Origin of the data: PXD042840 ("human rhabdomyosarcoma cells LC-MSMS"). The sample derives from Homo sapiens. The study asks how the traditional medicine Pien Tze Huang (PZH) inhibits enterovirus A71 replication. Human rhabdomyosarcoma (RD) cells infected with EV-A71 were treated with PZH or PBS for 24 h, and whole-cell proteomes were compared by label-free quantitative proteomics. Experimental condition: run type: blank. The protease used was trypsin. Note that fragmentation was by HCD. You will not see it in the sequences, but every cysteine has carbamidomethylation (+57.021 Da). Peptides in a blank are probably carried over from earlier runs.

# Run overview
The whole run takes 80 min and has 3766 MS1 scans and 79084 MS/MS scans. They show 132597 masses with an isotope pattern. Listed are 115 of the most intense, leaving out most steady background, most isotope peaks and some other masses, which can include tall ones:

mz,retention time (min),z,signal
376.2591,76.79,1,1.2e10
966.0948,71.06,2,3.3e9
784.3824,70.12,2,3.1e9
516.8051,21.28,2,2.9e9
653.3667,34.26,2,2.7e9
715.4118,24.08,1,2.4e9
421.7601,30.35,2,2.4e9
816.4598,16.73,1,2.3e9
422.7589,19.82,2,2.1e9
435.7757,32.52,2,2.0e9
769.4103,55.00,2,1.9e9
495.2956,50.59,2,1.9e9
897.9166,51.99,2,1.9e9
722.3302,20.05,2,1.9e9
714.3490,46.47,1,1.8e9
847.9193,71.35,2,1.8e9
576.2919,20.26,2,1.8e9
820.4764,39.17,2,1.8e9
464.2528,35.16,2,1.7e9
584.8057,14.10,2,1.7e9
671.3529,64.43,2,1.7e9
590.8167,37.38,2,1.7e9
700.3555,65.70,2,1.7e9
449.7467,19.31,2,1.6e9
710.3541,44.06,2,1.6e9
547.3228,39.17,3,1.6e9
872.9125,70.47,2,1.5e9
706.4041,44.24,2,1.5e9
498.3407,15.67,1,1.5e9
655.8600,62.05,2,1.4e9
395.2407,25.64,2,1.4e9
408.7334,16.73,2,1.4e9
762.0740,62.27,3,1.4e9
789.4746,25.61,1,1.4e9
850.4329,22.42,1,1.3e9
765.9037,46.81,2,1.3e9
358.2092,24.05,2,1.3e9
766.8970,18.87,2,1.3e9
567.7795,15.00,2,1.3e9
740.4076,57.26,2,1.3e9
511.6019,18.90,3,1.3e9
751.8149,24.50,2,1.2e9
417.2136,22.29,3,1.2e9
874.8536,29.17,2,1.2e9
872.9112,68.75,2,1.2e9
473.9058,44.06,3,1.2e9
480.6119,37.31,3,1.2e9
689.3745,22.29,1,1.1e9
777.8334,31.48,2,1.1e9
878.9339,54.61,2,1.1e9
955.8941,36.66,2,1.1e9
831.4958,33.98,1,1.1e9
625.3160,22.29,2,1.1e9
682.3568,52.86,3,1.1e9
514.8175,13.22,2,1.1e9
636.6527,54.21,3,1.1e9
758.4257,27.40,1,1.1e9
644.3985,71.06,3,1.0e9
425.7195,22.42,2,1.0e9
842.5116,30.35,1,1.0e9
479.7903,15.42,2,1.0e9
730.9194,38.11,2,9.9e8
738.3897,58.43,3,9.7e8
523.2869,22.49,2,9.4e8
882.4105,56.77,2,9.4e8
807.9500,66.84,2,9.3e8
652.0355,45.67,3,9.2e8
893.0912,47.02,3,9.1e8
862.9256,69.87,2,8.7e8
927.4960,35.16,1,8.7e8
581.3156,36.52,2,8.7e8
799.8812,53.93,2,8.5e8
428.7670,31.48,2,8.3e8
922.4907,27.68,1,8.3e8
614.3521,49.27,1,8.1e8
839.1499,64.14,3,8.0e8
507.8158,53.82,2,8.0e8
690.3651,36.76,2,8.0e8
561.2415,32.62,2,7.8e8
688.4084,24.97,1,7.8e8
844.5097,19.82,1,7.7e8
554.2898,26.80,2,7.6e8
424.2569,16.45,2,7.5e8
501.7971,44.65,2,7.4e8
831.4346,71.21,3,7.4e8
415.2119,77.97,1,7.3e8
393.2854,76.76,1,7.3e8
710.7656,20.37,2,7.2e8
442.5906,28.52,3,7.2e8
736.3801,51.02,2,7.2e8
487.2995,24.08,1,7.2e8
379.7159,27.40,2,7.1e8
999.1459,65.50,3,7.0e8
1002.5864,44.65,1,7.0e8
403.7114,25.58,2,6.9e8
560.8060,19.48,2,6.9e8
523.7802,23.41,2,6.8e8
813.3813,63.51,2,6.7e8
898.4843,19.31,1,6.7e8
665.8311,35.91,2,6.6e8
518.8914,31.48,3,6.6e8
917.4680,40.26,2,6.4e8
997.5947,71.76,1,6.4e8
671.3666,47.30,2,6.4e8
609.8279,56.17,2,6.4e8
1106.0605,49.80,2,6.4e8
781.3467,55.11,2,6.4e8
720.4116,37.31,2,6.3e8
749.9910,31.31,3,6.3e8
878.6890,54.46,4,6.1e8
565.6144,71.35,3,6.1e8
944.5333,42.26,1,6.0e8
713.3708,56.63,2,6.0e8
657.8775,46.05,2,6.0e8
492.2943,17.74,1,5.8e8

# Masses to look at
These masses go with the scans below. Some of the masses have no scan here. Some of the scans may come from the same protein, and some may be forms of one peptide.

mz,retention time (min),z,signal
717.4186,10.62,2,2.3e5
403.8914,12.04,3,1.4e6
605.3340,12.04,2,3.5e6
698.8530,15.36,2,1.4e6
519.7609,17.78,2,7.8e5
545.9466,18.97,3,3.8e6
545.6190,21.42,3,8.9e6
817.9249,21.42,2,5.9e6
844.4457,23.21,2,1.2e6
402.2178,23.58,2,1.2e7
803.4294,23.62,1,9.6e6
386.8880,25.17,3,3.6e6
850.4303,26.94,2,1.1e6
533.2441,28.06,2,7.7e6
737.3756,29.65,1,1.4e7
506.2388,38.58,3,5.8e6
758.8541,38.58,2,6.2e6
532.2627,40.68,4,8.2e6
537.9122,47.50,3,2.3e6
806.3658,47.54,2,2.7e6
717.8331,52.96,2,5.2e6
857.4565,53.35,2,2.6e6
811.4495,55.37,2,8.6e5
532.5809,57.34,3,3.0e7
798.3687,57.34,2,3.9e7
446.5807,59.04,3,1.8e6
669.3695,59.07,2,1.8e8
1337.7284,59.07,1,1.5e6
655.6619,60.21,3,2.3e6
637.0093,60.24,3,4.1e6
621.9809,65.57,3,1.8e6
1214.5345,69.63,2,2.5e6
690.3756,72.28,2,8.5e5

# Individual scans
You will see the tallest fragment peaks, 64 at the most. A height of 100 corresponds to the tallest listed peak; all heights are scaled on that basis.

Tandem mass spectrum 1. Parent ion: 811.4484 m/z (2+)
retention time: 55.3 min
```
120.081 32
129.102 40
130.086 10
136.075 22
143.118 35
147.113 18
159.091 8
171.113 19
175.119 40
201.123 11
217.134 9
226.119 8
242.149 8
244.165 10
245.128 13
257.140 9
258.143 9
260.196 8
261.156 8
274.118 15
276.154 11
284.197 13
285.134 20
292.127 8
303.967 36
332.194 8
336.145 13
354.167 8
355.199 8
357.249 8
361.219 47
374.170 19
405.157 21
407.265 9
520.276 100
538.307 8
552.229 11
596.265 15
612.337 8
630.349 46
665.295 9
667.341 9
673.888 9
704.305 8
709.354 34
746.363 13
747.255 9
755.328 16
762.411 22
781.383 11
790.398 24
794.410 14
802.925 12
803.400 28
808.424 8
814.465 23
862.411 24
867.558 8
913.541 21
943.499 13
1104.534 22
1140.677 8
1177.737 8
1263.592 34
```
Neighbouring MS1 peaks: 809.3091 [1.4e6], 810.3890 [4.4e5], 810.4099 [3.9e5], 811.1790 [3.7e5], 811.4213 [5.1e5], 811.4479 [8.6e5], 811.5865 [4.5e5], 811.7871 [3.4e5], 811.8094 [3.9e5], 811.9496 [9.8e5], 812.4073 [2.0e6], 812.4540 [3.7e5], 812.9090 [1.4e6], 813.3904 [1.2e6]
Rank 1: (pyro)-QELQNLVAIPEKEK [0.99]
Fragment assignments:
| m/z | ion |
|---|---|
| 129.102 | y1-H2O |
| 130.086 | y1-NH3 |
| 147.113 | y1 |
| 258.143 | y2-H2O |
| 276.154 | y2 |
| 284.197 | int. LVA |
| 354.167 | b3 |
| 355.199 | int. PEK |
| 596.265 | b5 |
| 612.337 | y5-H2O |
| 630.349 | y5 |
| 709.354 | b6 |
| 802.925 | prec-NH3++ |
| 808.424 | b7 |
| 814.465 | y7 |
| 913.541 | y8 |
| 1140.677 | y10 |

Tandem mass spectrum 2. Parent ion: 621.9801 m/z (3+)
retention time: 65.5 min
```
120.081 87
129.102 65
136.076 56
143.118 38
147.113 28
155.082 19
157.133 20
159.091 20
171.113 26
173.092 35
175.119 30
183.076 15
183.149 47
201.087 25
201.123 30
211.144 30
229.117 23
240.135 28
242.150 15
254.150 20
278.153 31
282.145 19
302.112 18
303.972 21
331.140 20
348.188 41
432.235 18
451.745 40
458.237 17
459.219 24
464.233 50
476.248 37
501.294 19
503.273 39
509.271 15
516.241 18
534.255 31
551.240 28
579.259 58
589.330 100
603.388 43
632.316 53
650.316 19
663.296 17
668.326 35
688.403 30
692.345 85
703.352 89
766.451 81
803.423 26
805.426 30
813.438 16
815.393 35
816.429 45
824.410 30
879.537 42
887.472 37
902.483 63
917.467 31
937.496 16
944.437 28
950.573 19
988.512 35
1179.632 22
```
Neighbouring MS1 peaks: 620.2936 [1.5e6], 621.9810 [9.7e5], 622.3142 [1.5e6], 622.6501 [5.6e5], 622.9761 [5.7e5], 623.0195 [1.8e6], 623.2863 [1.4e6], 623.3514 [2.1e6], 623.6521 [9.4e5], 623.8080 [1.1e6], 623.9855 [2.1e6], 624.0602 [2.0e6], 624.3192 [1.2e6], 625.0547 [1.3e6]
Rank 1: EAVEKEFEPLLN(deam)WMK [0.99]
Fragment assignments:
| m/z | ion |
|---|---|
| 120.081 | imm. F |
| 129.102 | y1-H2O |
| 147.113 | y1 |
| 159.091 | imm. W |
| 173.092 | a2 |
| 183.076 | b2-H2O |
| 201.087 | b2 |
| 278.153 | y2 |
| 282.145 | b3-H2O |
| 451.745 | y7++ |
| 464.233 | y3 |
| 534.255 | int. EKEF |
| 579.259 | y4 |
| 668.326 | b6-H2O |
| 692.345 | y5 |
| 805.426 | y6 |
| 815.393 | b7-H2O |
| 902.483 | y7 |
| 944.437 | b8-H2O |

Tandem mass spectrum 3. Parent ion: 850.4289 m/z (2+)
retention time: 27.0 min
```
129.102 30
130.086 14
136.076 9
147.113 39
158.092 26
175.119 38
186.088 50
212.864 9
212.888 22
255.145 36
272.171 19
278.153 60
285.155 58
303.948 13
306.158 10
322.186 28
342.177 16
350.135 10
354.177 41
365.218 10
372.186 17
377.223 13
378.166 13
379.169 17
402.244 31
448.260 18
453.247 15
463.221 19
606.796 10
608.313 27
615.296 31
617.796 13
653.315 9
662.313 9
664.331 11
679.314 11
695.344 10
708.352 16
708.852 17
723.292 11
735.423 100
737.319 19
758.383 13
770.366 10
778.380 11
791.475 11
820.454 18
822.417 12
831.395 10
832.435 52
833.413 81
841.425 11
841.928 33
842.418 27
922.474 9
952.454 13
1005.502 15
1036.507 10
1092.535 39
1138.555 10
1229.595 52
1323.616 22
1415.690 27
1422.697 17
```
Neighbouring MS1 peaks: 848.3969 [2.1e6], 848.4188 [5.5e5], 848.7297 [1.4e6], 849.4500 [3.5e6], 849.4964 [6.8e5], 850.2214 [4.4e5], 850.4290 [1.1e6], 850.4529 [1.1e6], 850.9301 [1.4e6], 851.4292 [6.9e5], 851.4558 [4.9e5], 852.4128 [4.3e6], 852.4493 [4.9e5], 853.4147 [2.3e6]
Rank 1: NAVSVHSNLNSEAVMK [0.99]
Fragment assignments:
| m/z | ion |
|---|---|
| 129.102 | y1-H2O |
| 130.086 | y1-NH3 |
| 147.113 | y1 |
| 158.092 | a2 |
| 186.088 | b2 |
| 278.153 | y2 |
| 285.155 | b3 |
| 342.177 | int. NLN |
| 354.177 | b4-H2O |
| 372.186 | b4 |
| 377.223 | y3 |
| 448.260 | y4 |
| 453.247 | b5-H2O |
| 606.796 | y11-NH3++ |
| 608.313 | b6 |
| 615.296 | y11++ |
| 617.796 | b12-H2O++ |
| 653.315 | b13-H2O++ |
| 662.313 | b13++ |
| 664.331 | y6 |
| 695.344 | b7 |
| 708.352 | y13++ |
| 708.852 | y13++ isotope |
| 778.380 | y7 |
| 841.425 | prec-H2O++ |
| 922.474 | b9 |
| 1005.502 | y9 |
| 1036.507 | b10 |
| 1092.535 | y10 |
| 1229.595 | y11 |
| 1323.616 | b13 |
| 1415.690 | y13 |
| 1422.697 | b14 |

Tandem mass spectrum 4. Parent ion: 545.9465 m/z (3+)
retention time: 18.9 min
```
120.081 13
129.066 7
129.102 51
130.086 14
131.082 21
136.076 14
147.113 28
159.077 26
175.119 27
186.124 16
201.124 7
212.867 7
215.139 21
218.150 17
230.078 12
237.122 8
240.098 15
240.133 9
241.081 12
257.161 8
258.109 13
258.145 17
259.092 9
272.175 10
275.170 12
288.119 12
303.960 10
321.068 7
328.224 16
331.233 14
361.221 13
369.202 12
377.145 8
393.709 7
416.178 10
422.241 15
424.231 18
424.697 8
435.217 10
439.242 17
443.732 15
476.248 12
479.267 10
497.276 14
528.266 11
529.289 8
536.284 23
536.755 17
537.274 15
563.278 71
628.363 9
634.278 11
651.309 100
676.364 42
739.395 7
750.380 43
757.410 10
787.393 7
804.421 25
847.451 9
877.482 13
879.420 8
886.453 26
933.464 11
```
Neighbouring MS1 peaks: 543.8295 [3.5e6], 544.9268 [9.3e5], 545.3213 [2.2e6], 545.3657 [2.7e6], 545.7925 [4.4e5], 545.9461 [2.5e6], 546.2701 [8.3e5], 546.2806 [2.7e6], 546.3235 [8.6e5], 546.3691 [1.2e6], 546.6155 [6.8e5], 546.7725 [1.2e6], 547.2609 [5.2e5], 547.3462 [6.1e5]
Rank 1: KKELEEEVN(deam)NFQK [0.75]; else KKELEEEVNN(deam)FQK [0.25]
The doubt is over which residue is modified.
Fragment assignments (first sequence):
| m/z | ion |
|---|---|
| 120.081 | imm. F |
| 129.102 | b2++ |
| 130.086 | y1-NH3 |
| 147.113 | y1 |
| 257.161 | y2-H2O |
| 258.145 | y2-NH3 |
| 275.170 | y2 |
| 377.145 | int. N(deam)NF |
| 422.241 | y3 |
| 435.217 | b7-NH3++ |
| 443.732 | b7++ |
| 536.284 | y4 |
| 628.363 | b5 |
| 634.278 | y5-NH3 |
| 651.309 | y5 |
| 739.395 | b6-H2O |
| 750.380 | y6 |
| 757.410 | b6 |
| 879.420 | y7 |
| 886.453 | b7 |

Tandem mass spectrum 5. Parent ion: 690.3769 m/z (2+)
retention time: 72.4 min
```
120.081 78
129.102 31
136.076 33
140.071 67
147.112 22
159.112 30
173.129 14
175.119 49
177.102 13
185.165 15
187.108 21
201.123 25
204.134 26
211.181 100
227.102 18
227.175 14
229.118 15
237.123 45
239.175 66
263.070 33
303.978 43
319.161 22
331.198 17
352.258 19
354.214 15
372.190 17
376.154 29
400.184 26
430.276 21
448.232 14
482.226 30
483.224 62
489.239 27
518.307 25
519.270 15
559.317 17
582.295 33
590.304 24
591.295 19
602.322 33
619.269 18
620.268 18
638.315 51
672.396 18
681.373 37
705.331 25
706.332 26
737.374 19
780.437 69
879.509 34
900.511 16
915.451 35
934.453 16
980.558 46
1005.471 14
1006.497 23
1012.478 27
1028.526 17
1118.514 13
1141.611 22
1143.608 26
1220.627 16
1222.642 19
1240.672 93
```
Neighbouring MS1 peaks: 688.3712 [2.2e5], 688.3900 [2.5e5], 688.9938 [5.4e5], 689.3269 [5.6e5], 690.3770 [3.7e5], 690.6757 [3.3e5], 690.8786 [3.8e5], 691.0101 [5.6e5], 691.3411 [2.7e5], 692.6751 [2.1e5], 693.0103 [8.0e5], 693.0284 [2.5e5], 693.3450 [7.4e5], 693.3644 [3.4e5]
Rank 1: (ac)-PPYTVVYFPVR [0.99]
Fragment assignments:
| m/z | ion |
|---|---|
| 120.081 | imm. F |
| 136.076 | imm. Y |
| 140.071 | b1 |
| 173.129 | int. TV-CO |
| 175.119 | y1 |
| 201.123 | int. TV |
| 237.123 | b2 |
| 354.214 | y3-NH3 |
| 372.190 | a3 |
| 400.184 | b3 |
| 483.224 | b4-H2O |
| 518.307 | y4 |
| 582.295 | b5-H2O |
| 681.373 | y5 |
| 780.437 | y6 |
| 879.509 | y7 |
| 980.558 | y8 |
| 1143.608 | y9 |
| 1240.672 | y10 |

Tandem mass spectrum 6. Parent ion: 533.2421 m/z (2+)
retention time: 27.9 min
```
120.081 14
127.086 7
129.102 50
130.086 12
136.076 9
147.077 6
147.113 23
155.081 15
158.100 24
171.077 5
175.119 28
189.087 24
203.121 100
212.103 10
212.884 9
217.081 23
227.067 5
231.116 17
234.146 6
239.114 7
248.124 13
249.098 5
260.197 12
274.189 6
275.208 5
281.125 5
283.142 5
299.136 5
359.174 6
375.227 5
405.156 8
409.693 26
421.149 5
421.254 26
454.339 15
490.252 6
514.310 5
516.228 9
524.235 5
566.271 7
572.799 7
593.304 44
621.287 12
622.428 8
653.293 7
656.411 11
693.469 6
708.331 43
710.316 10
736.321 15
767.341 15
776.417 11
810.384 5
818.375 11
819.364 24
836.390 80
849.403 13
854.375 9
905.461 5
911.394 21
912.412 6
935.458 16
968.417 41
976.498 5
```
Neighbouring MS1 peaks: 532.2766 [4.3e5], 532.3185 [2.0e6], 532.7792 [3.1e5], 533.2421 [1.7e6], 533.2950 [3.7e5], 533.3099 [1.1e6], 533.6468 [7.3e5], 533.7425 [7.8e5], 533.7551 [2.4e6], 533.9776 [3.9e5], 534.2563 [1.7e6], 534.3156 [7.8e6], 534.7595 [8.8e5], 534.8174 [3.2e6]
Rank 1: PGGSGGSGGYGGR [0.99]
Fragment assignments:
| m/z | ion |
|---|---|
| 127.086 | a2 |
| 136.076 | imm. Y |
| 155.081 | b2 |
| 175.119 | y1 |
| 212.103 | b3 |
| 281.125 | b4-H2O |
| 299.136 | b4 |
| 524.235 | prec-H2O++ |
| 566.271 | y6 |
| 653.293 | y7 |
| 710.316 | y8 |
| 767.341 | y9 |
| 854.375 | y10 |
| 911.394 | y11 |
| 968.417 | y12 |

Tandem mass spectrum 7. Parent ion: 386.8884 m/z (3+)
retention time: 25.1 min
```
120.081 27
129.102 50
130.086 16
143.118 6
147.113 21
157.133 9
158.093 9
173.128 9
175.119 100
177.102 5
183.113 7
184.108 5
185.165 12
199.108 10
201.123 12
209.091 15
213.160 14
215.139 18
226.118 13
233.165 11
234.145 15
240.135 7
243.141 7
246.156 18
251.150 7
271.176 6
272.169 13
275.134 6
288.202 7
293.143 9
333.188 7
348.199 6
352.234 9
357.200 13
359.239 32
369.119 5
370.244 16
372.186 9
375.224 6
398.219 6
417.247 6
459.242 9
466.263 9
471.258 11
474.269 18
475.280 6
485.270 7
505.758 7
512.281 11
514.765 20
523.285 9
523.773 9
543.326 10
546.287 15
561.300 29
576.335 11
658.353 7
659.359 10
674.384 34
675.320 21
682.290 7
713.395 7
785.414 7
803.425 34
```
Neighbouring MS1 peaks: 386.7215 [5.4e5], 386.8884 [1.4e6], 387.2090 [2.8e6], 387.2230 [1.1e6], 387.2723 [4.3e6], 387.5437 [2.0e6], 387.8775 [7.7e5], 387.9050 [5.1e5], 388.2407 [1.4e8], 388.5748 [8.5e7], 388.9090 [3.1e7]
Rank 1: INKELSDLAR [0.99]
Fragment assignments:
| m/z | ion |
|---|---|
| 158.093 | y1-NH3 |
| 175.119 | y1 |
| 243.141 | b4++ |
| 246.156 | y2 |
| 359.239 | y3 |
| 372.186 | int. NKE |
| 466.263 | y8++ |
| 474.269 | y4 |
| 485.270 | b4 |
| 523.285 | y9++ |
| 561.300 | y5 |
| 674.384 | y6 |
| 785.414 | y7-H2O |
| 803.425 | y7 |

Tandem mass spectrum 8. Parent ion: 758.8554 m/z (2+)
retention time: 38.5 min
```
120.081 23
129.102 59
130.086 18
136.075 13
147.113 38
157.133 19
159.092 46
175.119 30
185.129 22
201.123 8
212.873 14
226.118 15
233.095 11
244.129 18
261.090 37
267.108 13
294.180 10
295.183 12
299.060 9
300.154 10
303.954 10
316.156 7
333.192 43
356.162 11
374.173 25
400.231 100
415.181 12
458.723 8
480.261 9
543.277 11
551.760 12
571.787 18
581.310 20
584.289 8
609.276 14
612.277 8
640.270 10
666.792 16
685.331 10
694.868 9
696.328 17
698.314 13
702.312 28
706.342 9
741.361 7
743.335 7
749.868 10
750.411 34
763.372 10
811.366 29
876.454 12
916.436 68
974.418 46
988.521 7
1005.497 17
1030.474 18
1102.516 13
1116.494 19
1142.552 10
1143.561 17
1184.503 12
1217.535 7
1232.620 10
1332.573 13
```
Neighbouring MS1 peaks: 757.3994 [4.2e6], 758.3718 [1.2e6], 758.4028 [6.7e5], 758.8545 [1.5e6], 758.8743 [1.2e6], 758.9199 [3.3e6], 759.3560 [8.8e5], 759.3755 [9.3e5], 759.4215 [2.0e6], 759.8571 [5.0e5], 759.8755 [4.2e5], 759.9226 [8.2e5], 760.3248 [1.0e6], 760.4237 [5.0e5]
Rank 1: IADDKYN(deam)DTFWK [0.99]
Fragment assignments:
| m/z | ion |
|---|---|
| 120.081 | imm. F |
| 129.102 | y1-H2O |
| 130.086 | y1-NH3 |
| 136.075 | imm. Y |
| 147.113 | y1 |
| 157.133 | a2 |
| 159.092 | imm. W |
| 185.129 | b2 |
| 244.129 | int. DK |
| 300.154 | b3 |
| 333.192 | y2 |
| 415.181 | b4 |
| 480.261 | y3 |
| 543.277 | b5 |
| 551.760 | y8++ |
| 581.310 | y4 |
| 609.276 | y9++ |
| 666.792 | y10++ |
| 696.328 | y5 |
| 702.312 | y11++ |
| 706.342 | b6 |
| 811.366 | y6 |
| 974.418 | y7 |
| 1102.516 | y8 |
| 1184.503 | b10 |
| 1217.535 | y9 |
| 1332.573 | y10 |

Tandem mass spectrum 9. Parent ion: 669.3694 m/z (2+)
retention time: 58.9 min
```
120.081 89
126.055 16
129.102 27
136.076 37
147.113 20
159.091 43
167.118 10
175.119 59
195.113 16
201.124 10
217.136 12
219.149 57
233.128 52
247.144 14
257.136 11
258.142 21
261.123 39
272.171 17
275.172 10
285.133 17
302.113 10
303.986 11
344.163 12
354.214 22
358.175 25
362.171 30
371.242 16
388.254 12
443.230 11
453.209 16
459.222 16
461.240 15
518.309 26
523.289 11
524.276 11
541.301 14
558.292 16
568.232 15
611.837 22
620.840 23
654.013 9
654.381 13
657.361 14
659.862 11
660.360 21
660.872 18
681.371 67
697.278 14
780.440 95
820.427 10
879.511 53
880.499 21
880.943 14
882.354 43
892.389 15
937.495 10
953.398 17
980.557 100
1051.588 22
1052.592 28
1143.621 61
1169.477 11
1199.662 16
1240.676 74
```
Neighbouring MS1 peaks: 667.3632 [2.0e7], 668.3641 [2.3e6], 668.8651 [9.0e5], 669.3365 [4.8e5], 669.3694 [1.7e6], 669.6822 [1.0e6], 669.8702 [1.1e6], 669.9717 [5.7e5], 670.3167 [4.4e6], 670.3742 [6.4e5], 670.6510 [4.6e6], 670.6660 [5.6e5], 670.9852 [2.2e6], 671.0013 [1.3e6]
Relative to scan 5, the neutral mass is about 42.01 Da lighter. Recurring here: scan 5's y1, y4, y5, y6, y7, y8, y9 and y10. Moved by the same mass: scan 5's b2 to 195.113, b3 to 358.175.
Rank 1: PPYTVVYFPVR [0.99]
Fragment assignments:
| m/z | ion |
|---|---|
| 120.081 | imm. F |
| 136.076 | imm. Y |
| 167.118 | a2 |
| 175.119 | y1 |
| 195.113 | b2 |
| 201.124 | int. TV |
| 233.128 | int. PY-CO |
| 261.123 | int. PY |
| 344.163 | int. PYT-H2O |
| 354.214 | y3-NH3 |
| 358.175 | b3 |
| 362.171 | int. PYT |
| 371.242 | y3 |
| 459.222 | b4 |
| 461.240 | int. PYTV |
| 518.309 | y4 |
| 558.292 | b5 |
| 611.837 | y10-H2O++ |
| 620.840 | y10++ |
| 657.361 | b6 |
| 660.360 | prec-H2O++ |
| 681.371 | y5 |
| 780.440 | y6 |
| 820.427 | b7 |
| 879.511 | y7 |
| 980.557 | y8 |
| 1143.621 | y9 |
| 1240.676 | y10 |

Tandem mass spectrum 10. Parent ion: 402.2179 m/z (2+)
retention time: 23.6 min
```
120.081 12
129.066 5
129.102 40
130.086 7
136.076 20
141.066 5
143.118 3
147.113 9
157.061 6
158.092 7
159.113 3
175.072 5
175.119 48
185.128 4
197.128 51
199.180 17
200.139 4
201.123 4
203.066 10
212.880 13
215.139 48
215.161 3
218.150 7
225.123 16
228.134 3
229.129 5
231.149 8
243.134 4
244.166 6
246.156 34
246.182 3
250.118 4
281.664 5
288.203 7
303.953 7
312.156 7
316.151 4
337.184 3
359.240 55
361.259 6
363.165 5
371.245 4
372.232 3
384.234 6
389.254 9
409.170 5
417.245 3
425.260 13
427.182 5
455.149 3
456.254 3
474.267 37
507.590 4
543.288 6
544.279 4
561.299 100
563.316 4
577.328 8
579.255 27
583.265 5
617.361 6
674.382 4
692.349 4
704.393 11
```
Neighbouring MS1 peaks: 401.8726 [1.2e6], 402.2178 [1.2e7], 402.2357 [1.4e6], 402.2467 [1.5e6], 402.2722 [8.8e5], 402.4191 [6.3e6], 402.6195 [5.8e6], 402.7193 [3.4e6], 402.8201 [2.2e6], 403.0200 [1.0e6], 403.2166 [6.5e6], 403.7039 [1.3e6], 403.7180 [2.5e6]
Against scan 7, this peptide measures about 355.22 Da lighter. Shared peaks include scan 7's y1, y2, y3, y4, y5 and y6.
Rank 1: ELSDLAR [0.95]
Fragment assignments:
| m/z | ion |
|---|---|
| 158.092 | y1-NH3 |
| 175.072 | int. SD-CO |
| 175.119 | y1 |
| 185.128 | int. LA |
| 201.123 | int. LS |
| 203.066 | int. SD |
| 215.139 | a2 |
| 225.123 | b2-H2O |
| 229.129 | y2-NH3 |
| 243.134 | b2 |
| 246.156 | y2 |
| 312.156 | b3-H2O |
| 316.151 | int. LSD |
| 359.240 | y3 |
| 427.182 | b4-H2O |
| 456.254 | y4-H2O |
| 474.267 | y4 |
| 543.288 | y5-H2O |
| 561.299 | y5 |
| 674.382 | y6 |

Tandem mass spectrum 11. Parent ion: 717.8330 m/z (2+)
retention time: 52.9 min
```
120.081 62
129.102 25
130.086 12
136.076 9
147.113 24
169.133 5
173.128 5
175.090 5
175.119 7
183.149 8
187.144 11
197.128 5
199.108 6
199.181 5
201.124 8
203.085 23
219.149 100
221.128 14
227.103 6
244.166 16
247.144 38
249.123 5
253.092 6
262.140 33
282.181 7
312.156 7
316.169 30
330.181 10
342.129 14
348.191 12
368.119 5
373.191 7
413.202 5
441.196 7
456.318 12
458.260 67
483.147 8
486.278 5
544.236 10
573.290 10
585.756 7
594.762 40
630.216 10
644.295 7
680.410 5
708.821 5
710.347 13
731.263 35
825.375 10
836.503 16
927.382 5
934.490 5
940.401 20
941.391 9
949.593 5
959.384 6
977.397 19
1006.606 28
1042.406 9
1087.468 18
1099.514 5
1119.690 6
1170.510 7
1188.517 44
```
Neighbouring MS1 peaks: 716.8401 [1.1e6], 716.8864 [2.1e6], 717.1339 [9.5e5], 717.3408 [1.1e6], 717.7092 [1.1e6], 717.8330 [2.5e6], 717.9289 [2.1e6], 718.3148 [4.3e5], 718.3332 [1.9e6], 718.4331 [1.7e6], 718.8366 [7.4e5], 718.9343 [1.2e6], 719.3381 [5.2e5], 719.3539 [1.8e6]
Rank 1: FVTFDDHDPVDK [0.99]
Fragment assignments:
| m/z | ion |
|---|---|
| 120.081 | imm. F |
| 129.102 | y1-H2O |
| 130.086 | y1-NH3 |
| 147.113 | y1 |
| 169.133 | int. PV-CO |
| 173.128 | int. VT-CO |
| 197.128 | int. PV |
| 201.124 | int. VT |
| 219.149 | a2 |
| 221.128 | int. TF-CO |
| 247.144 | b2 |
| 249.123 | int. TF |
| 253.092 | int. DH |
| 262.140 | y2 |
| 312.156 | int. DPV |
| 330.181 | b3-H2O |
| 348.191 | b3 |
| 368.119 | int. DDH |
| 458.260 | y4 |
| 483.147 | int. DDHD |
| 544.236 | y9++ |
| 573.290 | y5 |
| 585.756 | y10-H2O++ |
| 594.762 | y10++ |
| 644.295 | y11++ |
| 708.821 | prec-H2O++ |
| 710.347 | y6 |
| 825.375 | y7 |
| 940.401 | y8 |
| 959.384 | b8-H2O |
| 977.397 | b8 |
| 1087.468 | y9 |
| 1170.510 | y10-H2O |
| 1188.517 | y10 |

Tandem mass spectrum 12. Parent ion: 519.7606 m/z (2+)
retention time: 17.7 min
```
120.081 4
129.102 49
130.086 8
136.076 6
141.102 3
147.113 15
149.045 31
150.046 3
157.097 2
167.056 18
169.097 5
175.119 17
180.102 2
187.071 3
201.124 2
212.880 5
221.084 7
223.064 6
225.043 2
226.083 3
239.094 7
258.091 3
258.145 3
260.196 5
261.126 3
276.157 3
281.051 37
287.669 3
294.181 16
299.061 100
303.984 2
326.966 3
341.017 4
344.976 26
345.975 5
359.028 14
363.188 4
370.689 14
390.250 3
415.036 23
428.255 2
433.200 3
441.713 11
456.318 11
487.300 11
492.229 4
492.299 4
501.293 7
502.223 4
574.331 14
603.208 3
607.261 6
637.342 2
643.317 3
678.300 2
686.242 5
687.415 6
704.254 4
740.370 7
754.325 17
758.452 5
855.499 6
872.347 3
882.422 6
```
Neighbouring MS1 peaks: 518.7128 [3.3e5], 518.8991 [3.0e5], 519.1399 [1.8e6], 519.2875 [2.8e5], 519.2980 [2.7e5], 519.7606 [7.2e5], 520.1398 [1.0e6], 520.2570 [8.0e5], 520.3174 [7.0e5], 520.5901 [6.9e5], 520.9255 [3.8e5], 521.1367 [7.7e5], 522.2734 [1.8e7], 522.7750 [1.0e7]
Rank 1: GVKFDESEK [0.99]
Fragment assignments:
| m/z | ion |
|---|---|
| 120.081 | imm. F |
| 129.102 | a2 |
| 130.086 | y1-NH3 |
| 147.113 | y1 |
| 157.097 | b2 |
| 258.145 | y2-H2O |
| 276.157 | y2 |
| 363.188 | y3 |
| 433.200 | y7-NH3++ |
| 441.713 | y7++ |
| 492.229 | y4 |
| 607.261 | y5 |
| 754.325 | y6 |
| 882.422 | y7 |

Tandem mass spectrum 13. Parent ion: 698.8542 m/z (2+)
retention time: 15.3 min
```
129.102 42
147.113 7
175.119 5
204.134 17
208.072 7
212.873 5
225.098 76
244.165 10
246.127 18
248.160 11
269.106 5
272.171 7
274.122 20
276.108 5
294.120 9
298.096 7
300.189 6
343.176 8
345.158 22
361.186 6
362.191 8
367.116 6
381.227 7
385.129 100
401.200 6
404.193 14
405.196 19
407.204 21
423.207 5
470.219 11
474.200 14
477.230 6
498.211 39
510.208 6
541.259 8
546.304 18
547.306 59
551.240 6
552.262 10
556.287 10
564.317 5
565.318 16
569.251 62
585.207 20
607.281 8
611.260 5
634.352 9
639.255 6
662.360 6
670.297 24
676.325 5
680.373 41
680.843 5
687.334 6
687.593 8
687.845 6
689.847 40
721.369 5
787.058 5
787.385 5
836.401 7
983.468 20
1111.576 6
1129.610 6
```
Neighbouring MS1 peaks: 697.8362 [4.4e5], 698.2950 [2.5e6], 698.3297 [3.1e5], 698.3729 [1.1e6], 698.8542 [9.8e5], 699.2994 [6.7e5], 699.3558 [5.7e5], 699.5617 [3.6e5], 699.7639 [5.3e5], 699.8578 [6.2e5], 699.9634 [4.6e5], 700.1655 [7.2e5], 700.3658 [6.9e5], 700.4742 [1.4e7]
Rank 1: EGVKFDESEKTK [0.90]
Fragment assignments:
| m/z | ion |
|---|---|
| 129.102 | y1-H2O |
| 147.113 | y1 |
| 248.160 | y2 |
| 361.186 | y6++ |
| 556.287 | y9++ |
| 676.325 | b6 |
| 689.847 | prec-H2O++ |
| 721.369 | y6 |
| 836.401 | y7 |
| 983.468 | y8 |
| 1111.576 | y9 |

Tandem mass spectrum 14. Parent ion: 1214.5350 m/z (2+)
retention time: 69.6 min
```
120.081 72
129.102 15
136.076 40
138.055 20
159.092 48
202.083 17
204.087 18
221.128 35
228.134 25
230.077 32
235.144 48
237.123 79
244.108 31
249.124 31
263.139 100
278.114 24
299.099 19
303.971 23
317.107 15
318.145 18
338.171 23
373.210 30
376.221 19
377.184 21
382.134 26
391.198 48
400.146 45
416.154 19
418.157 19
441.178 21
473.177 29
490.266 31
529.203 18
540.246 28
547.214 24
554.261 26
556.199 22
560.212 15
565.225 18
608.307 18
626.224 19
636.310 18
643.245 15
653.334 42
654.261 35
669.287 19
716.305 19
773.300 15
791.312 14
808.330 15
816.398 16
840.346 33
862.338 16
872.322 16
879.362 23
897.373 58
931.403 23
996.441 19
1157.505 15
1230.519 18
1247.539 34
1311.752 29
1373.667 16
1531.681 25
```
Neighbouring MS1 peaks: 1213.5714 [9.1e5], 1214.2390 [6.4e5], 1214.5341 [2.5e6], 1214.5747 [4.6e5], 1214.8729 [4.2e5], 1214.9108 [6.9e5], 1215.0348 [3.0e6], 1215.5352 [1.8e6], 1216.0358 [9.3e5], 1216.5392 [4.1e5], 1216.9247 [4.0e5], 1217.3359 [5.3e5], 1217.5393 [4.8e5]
Rank 1: VYINYYDMNAANVGWN(deam)NSTFA [0.50]; else VYINYYDMNAANVGWNN(deam)STFA [0.45]
The doubt is over which residue is modified.
Fragment assignments (first sequence):
| m/z | ion |
|---|---|
| 120.081 | imm. F |
| 136.076 | imm. Y |
| 159.092 | imm. W |
| 202.083 | int. NS |
| 221.128 | int. TF-CO |
| 228.134 | int. IN |
| 230.077 | int. N(deam)N |
| 235.144 | a2 |
| 237.123 | y2 |
| 244.108 | int. GW |
| 249.124 | int. TF |
| 263.139 | b2 |
| 278.114 | int. NY |
| 299.099 | int. N(deam)NS-H2O |
| 317.107 | int. N(deam)NS |
| 338.171 | y3 |
| 376.221 | b3 |
| 391.198 | int. YIN |
| 416.154 | int. WN(deam)N |
| 418.157 | int. N(deam)NST |
| 441.178 | int. NYY |
| 473.177 | int. GWN(deam)N |
| 490.266 | b4 |
| 554.261 | int. YINY |
| 556.199 | int. NYYD |
| 636.310 | b5-NH3 |
| 653.334 | b5 |
| 654.261 | y6 |
| 816.398 | b6 |
| 840.346 | y7 |
| 879.362 | y8-H2O |
| 897.373 | y8 |
| 931.403 | b7 |
| 996.441 | y9 |
| 1230.519 | b10-NH3 |
| 1247.539 | b10 |
| 1531.681 | b13 |

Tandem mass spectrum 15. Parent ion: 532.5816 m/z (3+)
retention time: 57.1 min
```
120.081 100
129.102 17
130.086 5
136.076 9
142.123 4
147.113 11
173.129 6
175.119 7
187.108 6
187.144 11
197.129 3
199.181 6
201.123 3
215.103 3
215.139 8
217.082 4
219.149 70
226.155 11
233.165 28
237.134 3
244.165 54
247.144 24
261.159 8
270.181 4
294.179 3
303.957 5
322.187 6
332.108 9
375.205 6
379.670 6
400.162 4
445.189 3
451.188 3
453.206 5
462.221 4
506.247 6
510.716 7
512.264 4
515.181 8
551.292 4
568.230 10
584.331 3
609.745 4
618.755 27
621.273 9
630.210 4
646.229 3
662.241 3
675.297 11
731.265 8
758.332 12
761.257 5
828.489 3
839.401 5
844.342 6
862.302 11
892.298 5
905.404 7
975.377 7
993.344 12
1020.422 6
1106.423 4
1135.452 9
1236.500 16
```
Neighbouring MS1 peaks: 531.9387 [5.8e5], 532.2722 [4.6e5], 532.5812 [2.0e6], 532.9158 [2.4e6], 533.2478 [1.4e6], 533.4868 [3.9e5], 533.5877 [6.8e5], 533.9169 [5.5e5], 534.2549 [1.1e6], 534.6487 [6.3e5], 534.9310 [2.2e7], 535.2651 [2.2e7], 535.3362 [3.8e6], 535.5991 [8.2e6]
Rank 1: VFITDDFHDMMPK [0.99]
Fragment assignments:
| m/z | ion |
|---|---|
| 120.081 | imm. F |
| 129.102 | y1-H2O |
| 130.086 | y1-NH3 |
| 147.113 | y1 |
| 187.144 | int. IT-CO |
| 197.129 | int. IT-H2O |
| 215.139 | int. IT |
| 217.082 | int. TD |
| 219.149 | a2 |
| 226.155 | y2-H2O |
| 233.165 | int. FI-CO |
| 244.165 | y2 |
| 247.144 | b2 |
| 261.159 | int. FI |
| 332.108 | int. TDD |
| 375.205 | y3 |
| 379.670 | y6++ |
| 400.162 | int. DFH |
| 445.189 | int. ITDD |
| 453.206 | y7++ |
| 506.247 | y4 |
| 510.716 | y8++ |
| 568.230 | y9++ |
| 609.745 | y10-H2O++ |
| 618.755 | y10++ |
| 621.273 | y5 |
| 675.297 | y11++ |
| 758.332 | y6 |
| 905.404 | y7 |
| 1020.422 | y8 |
| 1135.452 | y9 |
| 1236.500 | y10 |

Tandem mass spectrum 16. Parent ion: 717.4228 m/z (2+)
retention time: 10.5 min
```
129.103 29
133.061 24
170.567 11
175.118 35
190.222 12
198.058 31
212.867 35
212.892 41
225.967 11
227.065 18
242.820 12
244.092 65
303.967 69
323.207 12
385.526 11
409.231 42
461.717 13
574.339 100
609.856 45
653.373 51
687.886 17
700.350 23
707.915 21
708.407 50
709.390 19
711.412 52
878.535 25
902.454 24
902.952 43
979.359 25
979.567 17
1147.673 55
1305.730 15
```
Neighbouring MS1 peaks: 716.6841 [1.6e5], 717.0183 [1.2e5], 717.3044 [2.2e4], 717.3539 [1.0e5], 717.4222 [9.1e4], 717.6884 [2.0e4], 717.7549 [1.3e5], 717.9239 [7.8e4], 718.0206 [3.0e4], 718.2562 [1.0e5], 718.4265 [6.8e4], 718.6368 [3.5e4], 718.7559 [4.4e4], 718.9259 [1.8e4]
Rank 1: KSAPATGGVKKPHR [0.99]
Fragment assignments:
| m/z | ion |
|---|---|
| 175.118 | y1 |
| 409.231 | y3 |
| 574.339 | y11++ |
| 609.856 | y12++ |
| 653.373 | y13++ |
| 708.407 | prec-H2O++ |
| 878.535 | y8 |
| 979.567 | y9 |
| 1147.673 | y11 |
| 1305.730 | y13 |

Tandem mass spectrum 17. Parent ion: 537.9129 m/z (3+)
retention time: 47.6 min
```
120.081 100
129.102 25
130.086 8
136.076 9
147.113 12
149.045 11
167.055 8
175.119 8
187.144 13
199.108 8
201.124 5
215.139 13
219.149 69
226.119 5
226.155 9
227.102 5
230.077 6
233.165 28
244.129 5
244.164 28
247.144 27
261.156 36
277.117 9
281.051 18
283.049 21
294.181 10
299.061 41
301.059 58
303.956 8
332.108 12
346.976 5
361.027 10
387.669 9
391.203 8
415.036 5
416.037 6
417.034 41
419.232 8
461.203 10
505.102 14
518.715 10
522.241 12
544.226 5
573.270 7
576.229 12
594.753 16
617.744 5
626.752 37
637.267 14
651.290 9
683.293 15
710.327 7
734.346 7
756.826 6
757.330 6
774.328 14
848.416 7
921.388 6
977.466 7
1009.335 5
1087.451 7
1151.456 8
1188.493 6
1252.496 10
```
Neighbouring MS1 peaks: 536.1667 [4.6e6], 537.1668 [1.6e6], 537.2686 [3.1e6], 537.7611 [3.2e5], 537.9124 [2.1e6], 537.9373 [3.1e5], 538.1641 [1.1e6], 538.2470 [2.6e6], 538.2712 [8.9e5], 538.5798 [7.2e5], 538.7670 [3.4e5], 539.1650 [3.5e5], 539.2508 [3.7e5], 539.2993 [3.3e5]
Compared with scan 15, this peptide measures about 15.99 Da heavier. Recurring here: scan 15's b2, y1 and y2. Moved by the same mass, divided by the ion's charge: that scan's y3 to 391.203, y4 to 522.241, y5 to 637.267, y6 to 774.328, y6++ to 387.669.
Rank 1: VFITDDFHDMM(ox)PK [0.90]; else VFITDDFHDM(ox)MPK [0.05]
The doubt is over which residue is modified.
Fragment assignments (first sequence):
| m/z | ion |
|---|---|
| 120.081 | imm. F |
| 129.102 | y1-H2O |
| 130.086 | y1-NH3 |
| 147.113 | y1 |
| 187.144 | int. IT-CO |
| 215.139 | int. IT |
| 219.149 | a2 |
| 226.155 | y2-H2O |
| 244.164 | y2 |
| 247.144 | b2 |
| 332.108 | int. TDD |
| 387.669 | y6++ |
| 391.203 | y3 |
| 461.203 | y7++ |
| 518.715 | y8++ |
| 522.241 | y4 |
| 544.226 | y9-CH4SO++ |
| 573.270 | y5-CH4SO |
| 576.229 | y9++ |
| 594.753 | y10-CH4SO++ |
| 617.744 | y10-H2O++ |
| 626.752 | y10++ |
| 637.267 | y5 |
| 651.290 | y11-CH4SO++ |
| 683.293 | y11++ |
| 710.327 | y6-CH4SO |
| 756.826 | y12++ |
| 757.330 | y12++ isotope |
| 774.328 | y6 |
| 921.388 | y7 |
| 1087.451 | y9-CH4SO |
| 1151.456 | y9 |
| 1188.493 | y10-CH4SO |
| 1252.496 | y10 |

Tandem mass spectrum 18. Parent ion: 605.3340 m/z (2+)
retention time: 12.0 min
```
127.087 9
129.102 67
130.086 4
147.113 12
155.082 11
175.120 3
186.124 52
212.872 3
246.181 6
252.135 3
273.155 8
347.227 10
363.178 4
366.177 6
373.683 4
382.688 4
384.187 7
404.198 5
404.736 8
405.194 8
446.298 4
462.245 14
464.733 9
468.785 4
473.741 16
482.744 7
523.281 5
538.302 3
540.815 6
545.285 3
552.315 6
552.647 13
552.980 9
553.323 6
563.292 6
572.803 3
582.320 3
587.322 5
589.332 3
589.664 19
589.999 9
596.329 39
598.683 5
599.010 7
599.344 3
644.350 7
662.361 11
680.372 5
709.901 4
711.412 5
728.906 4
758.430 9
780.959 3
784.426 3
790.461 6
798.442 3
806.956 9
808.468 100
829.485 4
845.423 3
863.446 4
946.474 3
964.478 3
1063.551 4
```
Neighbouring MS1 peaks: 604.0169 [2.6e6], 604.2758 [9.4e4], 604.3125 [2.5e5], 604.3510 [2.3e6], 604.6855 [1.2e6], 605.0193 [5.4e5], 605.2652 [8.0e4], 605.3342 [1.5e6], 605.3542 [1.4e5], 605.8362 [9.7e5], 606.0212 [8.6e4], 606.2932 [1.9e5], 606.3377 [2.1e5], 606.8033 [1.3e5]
Rank 1: ESGKPGAHVTVK [0.99]
Fragment assignments:
| m/z | ion |
|---|---|
| 127.087 | int. PG-CO |
| 129.102 | y1-H2O |
| 130.086 | y1-NH3 |
| 147.113 | y1 |
| 155.082 | int. PG |
| 186.124 | int. GK |
| 246.181 | y2 |
| 273.155 | int. SGK |
| 347.227 | y3 |
| 363.178 | int. PGAH |
| 373.683 | b8-H2O++ |
| 382.688 | b8++ |
| 384.187 | b4-H2O |
| 404.736 | y8++ |
| 446.298 | y4 |
| 462.245 | int. PGAHV |
| 468.785 | y9++ |
| 473.741 | b10-H2O++ |
| 482.744 | b10++ |
| 523.281 | b11-H2O++ |
| 540.815 | y11++ |
| 563.292 | int. PGAHVT |
| 596.329 | prec-H2O++ |
| 711.412 | y7 |
| 790.461 | y8-H2O |
| 808.468 | y8 |
| 845.423 | b9-H2O |
| 863.446 | b9 |
| 946.474 | b10-H2O |
| 964.478 | b10 |
| 1063.551 | b11 |

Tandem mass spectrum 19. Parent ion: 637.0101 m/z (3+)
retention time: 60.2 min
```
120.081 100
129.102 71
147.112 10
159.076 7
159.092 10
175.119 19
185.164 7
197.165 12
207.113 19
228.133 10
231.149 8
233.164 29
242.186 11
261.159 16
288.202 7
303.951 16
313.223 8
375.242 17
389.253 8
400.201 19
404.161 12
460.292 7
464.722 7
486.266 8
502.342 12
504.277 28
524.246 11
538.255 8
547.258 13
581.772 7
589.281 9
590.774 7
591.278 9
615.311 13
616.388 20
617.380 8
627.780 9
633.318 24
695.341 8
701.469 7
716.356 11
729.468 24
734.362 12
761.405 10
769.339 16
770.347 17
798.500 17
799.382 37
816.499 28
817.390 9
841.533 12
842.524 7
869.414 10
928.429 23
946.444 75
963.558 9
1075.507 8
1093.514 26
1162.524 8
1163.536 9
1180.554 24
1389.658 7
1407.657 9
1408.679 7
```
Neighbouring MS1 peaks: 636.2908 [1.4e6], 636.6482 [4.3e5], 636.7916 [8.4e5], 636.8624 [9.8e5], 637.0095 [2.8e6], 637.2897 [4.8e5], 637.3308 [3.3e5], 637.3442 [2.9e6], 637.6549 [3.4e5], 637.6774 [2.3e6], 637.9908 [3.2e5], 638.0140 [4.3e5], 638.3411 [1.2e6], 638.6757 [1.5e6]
Rank 1: KLFIGGLSFET(-h2o)TEESLR [0.55]; else KLFIGGLSFETT(-h2o)EESLR [0.25]; else KLFIGGLSFE(-h2o)TTEESLR [0.10]; else something else [0.10]
The doubt is over which residue is modified.
Fragment assignments (first sequence):
| m/z | ion |
|---|---|
| 120.081 | imm. F |
| 175.119 | y1 |
| 228.133 | int. IGG |
| 233.164 | int. LF-CO |
| 242.186 | b2 |
| 261.159 | int. LF |
| 288.202 | y2 |
| 375.242 | y3 |
| 389.253 | b3 |
| 400.201 | y7-H2O++ |
| 464.722 | y8-H2O++ |
| 486.266 | y4-H2O |
| 502.342 | b4 |
| 504.277 | y4 |
| 538.255 | y9-H2O++ |
| 547.258 | y9++ |
| 581.772 | y10-H2O++ |
| 590.774 | y10++ |
| 591.278 | y10++ isotope |
| 615.311 | y5-H2O |
| 616.388 | b6 |
| 633.318 | y5 |
| 695.341 | y13-H2O++ |
| 701.469 | a7 |
| 716.356 | y6-H2O |
| 729.468 | b7 |
| 734.362 | y6 |
| 798.500 | b8-H2O |
| 799.382 | y7-H2O |
| 816.499 | b8 |
| 817.390 | y7 |
| 928.429 | y8-H2O |
| 946.444 | y8 |
| 963.558 | b9 |
| 1075.507 | y9-H2O |
| 1093.514 | y9 |
| 1162.524 | y10-H2O |
| 1163.536 | y10-NH3 |
| 1180.554 | y10 |
| 1389.658 | y13-H2O |
| 1407.657 | y13 |

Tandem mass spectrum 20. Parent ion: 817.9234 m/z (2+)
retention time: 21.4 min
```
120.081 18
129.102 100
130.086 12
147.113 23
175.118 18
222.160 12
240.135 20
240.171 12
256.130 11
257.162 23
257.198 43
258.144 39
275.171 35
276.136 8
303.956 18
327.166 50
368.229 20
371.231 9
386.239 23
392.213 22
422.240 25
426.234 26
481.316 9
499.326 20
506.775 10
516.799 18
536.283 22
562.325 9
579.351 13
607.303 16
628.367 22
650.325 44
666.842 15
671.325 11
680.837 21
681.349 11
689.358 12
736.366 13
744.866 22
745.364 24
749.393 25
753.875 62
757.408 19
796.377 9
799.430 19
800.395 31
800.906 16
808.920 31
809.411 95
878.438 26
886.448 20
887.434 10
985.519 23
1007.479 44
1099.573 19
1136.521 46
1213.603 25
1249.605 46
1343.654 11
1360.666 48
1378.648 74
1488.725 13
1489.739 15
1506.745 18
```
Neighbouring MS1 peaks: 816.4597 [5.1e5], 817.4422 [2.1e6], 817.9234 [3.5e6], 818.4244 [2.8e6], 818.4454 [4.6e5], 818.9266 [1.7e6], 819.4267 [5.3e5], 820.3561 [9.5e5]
Rank 1: KKELEEEVNNFQK [0.99]
Fragment assignments:
| m/z | ion |
|---|---|
| 120.081 | imm. F |
| 129.102 | y1-H2O |
| 130.086 | y1-NH3 |
| 147.113 | y1 |
| 240.171 | b2-NH3 |
| 257.162 | y2-H2O |
| 257.198 | b2 |
| 258.144 | y2-NH3 |
| 275.171 | y2 |
| 276.136 | int. FQ |
| 368.229 | b3-H2O |
| 371.231 | int. KEL |
| 386.239 | b3 |
| 422.240 | y3 |
| 481.316 | b4-H2O |
| 499.326 | b4 |
| 536.283 | y4 |
| 607.303 | b10++ |
| 628.367 | b5 |
| 650.325 | y5 |
| 680.837 | b11++ |
| 744.866 | b12++ |
| 745.364 | y12-NH3++ |
| 749.393 | y6 |
| 753.875 | y12++ |
| 757.408 | b6 |
| 808.920 | prec-H2O++ |
| 809.411 | prec-NH3++ |
| 878.438 | y7 |
| 886.448 | b7 |
| 985.519 | b8 |
| 1007.479 | y8 |
| 1099.573 | b9 |
| 1136.521 | y9 |
| 1213.603 | b10 |
| 1249.605 | y10 |
| 1343.654 | b11-NH3 |
| 1360.666 | b11 |
| 1378.648 | y11 |
| 1488.725 | b12 |
| 1489.739 | b12 isotope |
| 1506.745 | y12 |

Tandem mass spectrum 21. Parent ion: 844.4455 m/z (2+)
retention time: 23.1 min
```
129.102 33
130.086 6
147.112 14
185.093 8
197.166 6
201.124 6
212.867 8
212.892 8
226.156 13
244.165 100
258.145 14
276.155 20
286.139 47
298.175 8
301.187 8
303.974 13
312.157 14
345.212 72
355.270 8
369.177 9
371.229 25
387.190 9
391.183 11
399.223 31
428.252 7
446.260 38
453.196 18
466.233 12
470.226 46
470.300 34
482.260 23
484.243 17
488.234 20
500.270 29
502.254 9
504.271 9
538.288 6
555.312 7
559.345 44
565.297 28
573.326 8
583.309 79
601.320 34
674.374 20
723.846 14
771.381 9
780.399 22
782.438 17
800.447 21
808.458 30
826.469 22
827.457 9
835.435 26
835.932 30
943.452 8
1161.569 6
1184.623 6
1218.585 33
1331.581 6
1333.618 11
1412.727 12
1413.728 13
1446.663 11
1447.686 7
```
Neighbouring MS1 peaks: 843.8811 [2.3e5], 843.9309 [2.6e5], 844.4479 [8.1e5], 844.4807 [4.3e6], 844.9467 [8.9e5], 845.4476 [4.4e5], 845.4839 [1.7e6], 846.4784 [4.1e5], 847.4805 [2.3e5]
Rank 1: KLLDGPSTEKDLDEK [0.99]
Fragment assignments:
| m/z | ion |
|---|---|
| 129.102 | y1-H2O |
| 130.086 | y1-NH3 |
| 147.112 | y1 |
| 258.145 | y2-H2O |
| 276.155 | y2 |
| 286.139 | int. LDG |
| 355.270 | b3 |
| 391.183 | y3 |
| 399.223 | int. LLDG |
| 470.300 | b4 |
| 504.271 | y4 |
| 723.846 | y13++ |
| 771.381 | b14++ |
| 780.399 | y14++ |
| 835.435 | prec-H2O++ |
| 835.932 | prec-NH3++ |
| 1161.569 | y10 |
| 1184.623 | b11 |
| 1218.585 | y11 |
| 1333.618 | y12 |
| 1412.727 | b13 |
| 1413.728 | b13 isotope |

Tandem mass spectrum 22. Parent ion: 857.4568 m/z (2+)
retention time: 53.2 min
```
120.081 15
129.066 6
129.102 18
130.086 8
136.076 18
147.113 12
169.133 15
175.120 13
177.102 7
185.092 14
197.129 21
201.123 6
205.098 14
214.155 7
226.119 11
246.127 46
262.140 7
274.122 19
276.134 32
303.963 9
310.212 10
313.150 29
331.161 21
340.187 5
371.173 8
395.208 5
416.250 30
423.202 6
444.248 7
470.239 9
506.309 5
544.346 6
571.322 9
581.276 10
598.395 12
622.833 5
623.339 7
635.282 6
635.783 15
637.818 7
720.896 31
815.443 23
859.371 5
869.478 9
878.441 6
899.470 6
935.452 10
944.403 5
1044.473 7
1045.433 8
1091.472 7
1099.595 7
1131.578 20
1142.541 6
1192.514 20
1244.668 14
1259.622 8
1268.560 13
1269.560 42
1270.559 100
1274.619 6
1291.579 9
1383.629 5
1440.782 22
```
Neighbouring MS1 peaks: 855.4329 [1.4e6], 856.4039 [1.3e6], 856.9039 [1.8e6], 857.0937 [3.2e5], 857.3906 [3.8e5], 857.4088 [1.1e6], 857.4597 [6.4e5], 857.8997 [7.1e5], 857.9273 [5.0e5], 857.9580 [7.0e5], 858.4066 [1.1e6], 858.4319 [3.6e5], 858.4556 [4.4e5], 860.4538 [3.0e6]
Rank 1: KNVLCGNIPPDLFAR [0.90]
Fragment assignments:
| m/z | ion |
|---|---|
| 120.081 | imm. F |
| 175.120 | y1 |
| 226.119 | b2-NH3 |
| 506.309 | y4 |
| 815.443 | y7 |
| 899.470 | b8 |
| 1099.595 | y10 |
| 1259.622 | y11 |

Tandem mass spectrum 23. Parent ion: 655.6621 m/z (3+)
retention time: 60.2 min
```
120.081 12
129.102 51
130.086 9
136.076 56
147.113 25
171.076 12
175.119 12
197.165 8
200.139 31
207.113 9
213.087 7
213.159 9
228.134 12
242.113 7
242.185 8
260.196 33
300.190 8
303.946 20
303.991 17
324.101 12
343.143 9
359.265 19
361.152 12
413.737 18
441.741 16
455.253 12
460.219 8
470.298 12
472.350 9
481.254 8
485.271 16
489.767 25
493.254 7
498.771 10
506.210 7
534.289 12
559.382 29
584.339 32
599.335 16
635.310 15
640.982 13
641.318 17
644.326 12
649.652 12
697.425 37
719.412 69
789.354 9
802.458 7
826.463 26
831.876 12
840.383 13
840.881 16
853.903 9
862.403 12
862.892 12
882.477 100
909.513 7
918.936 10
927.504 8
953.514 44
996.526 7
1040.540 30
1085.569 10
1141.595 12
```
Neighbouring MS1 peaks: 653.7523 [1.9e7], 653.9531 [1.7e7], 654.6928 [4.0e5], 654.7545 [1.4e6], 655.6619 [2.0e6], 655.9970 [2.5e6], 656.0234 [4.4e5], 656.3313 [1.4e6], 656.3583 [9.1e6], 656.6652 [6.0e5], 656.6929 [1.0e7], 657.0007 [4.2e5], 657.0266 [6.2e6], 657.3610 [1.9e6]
Rank 1: unassigned

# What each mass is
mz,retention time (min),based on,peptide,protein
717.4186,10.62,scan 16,KSAPATGGVKKPHR,H3C1 (or a close relative)
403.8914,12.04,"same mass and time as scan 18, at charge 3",ESGKPGAHVTVK,HNRNPA2B1
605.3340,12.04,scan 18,ESGKPGAHVTVK,HNRNPA2B1
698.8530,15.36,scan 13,EGVKFDESEKTK,HSP90B1
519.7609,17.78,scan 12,GVKFDESEK,HSP90B1
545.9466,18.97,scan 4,KKELEEEVN(deam)NFQK (site uncertain),SEPTIN11
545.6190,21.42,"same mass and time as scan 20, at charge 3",KKELEEEVNNFQK,SEPTIN11
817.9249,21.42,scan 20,KKELEEEVNNFQK,SEPTIN11
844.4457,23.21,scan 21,KLLDGPSTEKDLDEK,TCEA1
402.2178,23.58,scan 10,ELSDLAR,UBE2D3 (or a close relative)
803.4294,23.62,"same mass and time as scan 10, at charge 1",ELSDLAR,UBE2D3 (or a close relative)
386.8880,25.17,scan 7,INKELSDLAR,UBE2D3
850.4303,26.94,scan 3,NAVSVHSNLNSEAVMK,DNTTIP2
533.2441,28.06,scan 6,PGGSGGSGGYGGR,HNRNPA2B1
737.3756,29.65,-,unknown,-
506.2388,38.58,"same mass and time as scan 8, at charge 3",IADDKYN(deam)DTFWK,HSP90B1
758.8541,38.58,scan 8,IADDKYN(deam)DTFWK,HSP90B1
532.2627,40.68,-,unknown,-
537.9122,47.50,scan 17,VFITDDFHDMM(ox)PK (site uncertain),HSP90B1
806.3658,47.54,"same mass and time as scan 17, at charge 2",VFITDDFHDMM(ox)PK (site uncertain),HSP90B1
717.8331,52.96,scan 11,FVTFDDHDPVDK,HNRNPA2B1
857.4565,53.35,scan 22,KNVLCGNIPPDLFAR,TCEA1
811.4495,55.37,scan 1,(pyro)-QELQNLVAIPEKEK,BMERB1
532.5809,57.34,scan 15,VFITDDFHDMMPK,HSP90B1
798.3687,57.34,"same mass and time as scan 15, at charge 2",VFITDDFHDMMPK,HSP90B1
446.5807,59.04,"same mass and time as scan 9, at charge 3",PPYTVVYFPVR,GSTP1
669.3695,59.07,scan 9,PPYTVVYFPVR,GSTP1
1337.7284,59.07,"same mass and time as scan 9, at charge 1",PPYTVVYFPVR,GSTP1
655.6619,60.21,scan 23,unknown,-
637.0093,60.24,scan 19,KLFIGGLSFET(-h2o)TEESLR (site uncertain),HNRNPA2B1
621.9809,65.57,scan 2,EAVEKEFEPLLN(deam)WMK,HSP90B1
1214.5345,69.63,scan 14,VYINYYDMNAANVGWN(deam)NSTFA (site uncertain),MIF
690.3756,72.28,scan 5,(ac)-PPYTVVYFPVR,GSTP1

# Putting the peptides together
- Scans 2, 8, 12, 13, 15 and 17: 5 peptides of Endoplasmin (HSP90B1, P14625). These scans cover residues 416-428, 475-486, 594-605 and 609-623 of its 803 residues.
- Scans 6, 11, 18 and 19: 4 peptides of Heterogeneous nuclear ribonucleoproteins A2/B1 (HNRNPA2B1, P22626). These scans cover residues 22-38, 101-112, 157-168 and 338-350 of its 353 residues.
- Scans 7 and 10: 2 peptides of Ubiquitin-conjugating enzyme E2 D3 (UBE2D3, P61077). These scans cover residues 6-15 of its 147 residues. 1 of the peptides could also come from a close relative.
- Scans 21 and 22: 2 peptides of Transcription elongation factor A protein 1 (TCEA1, P23193). These scans cover residues 75-89 and 208-222 of its 301 residues.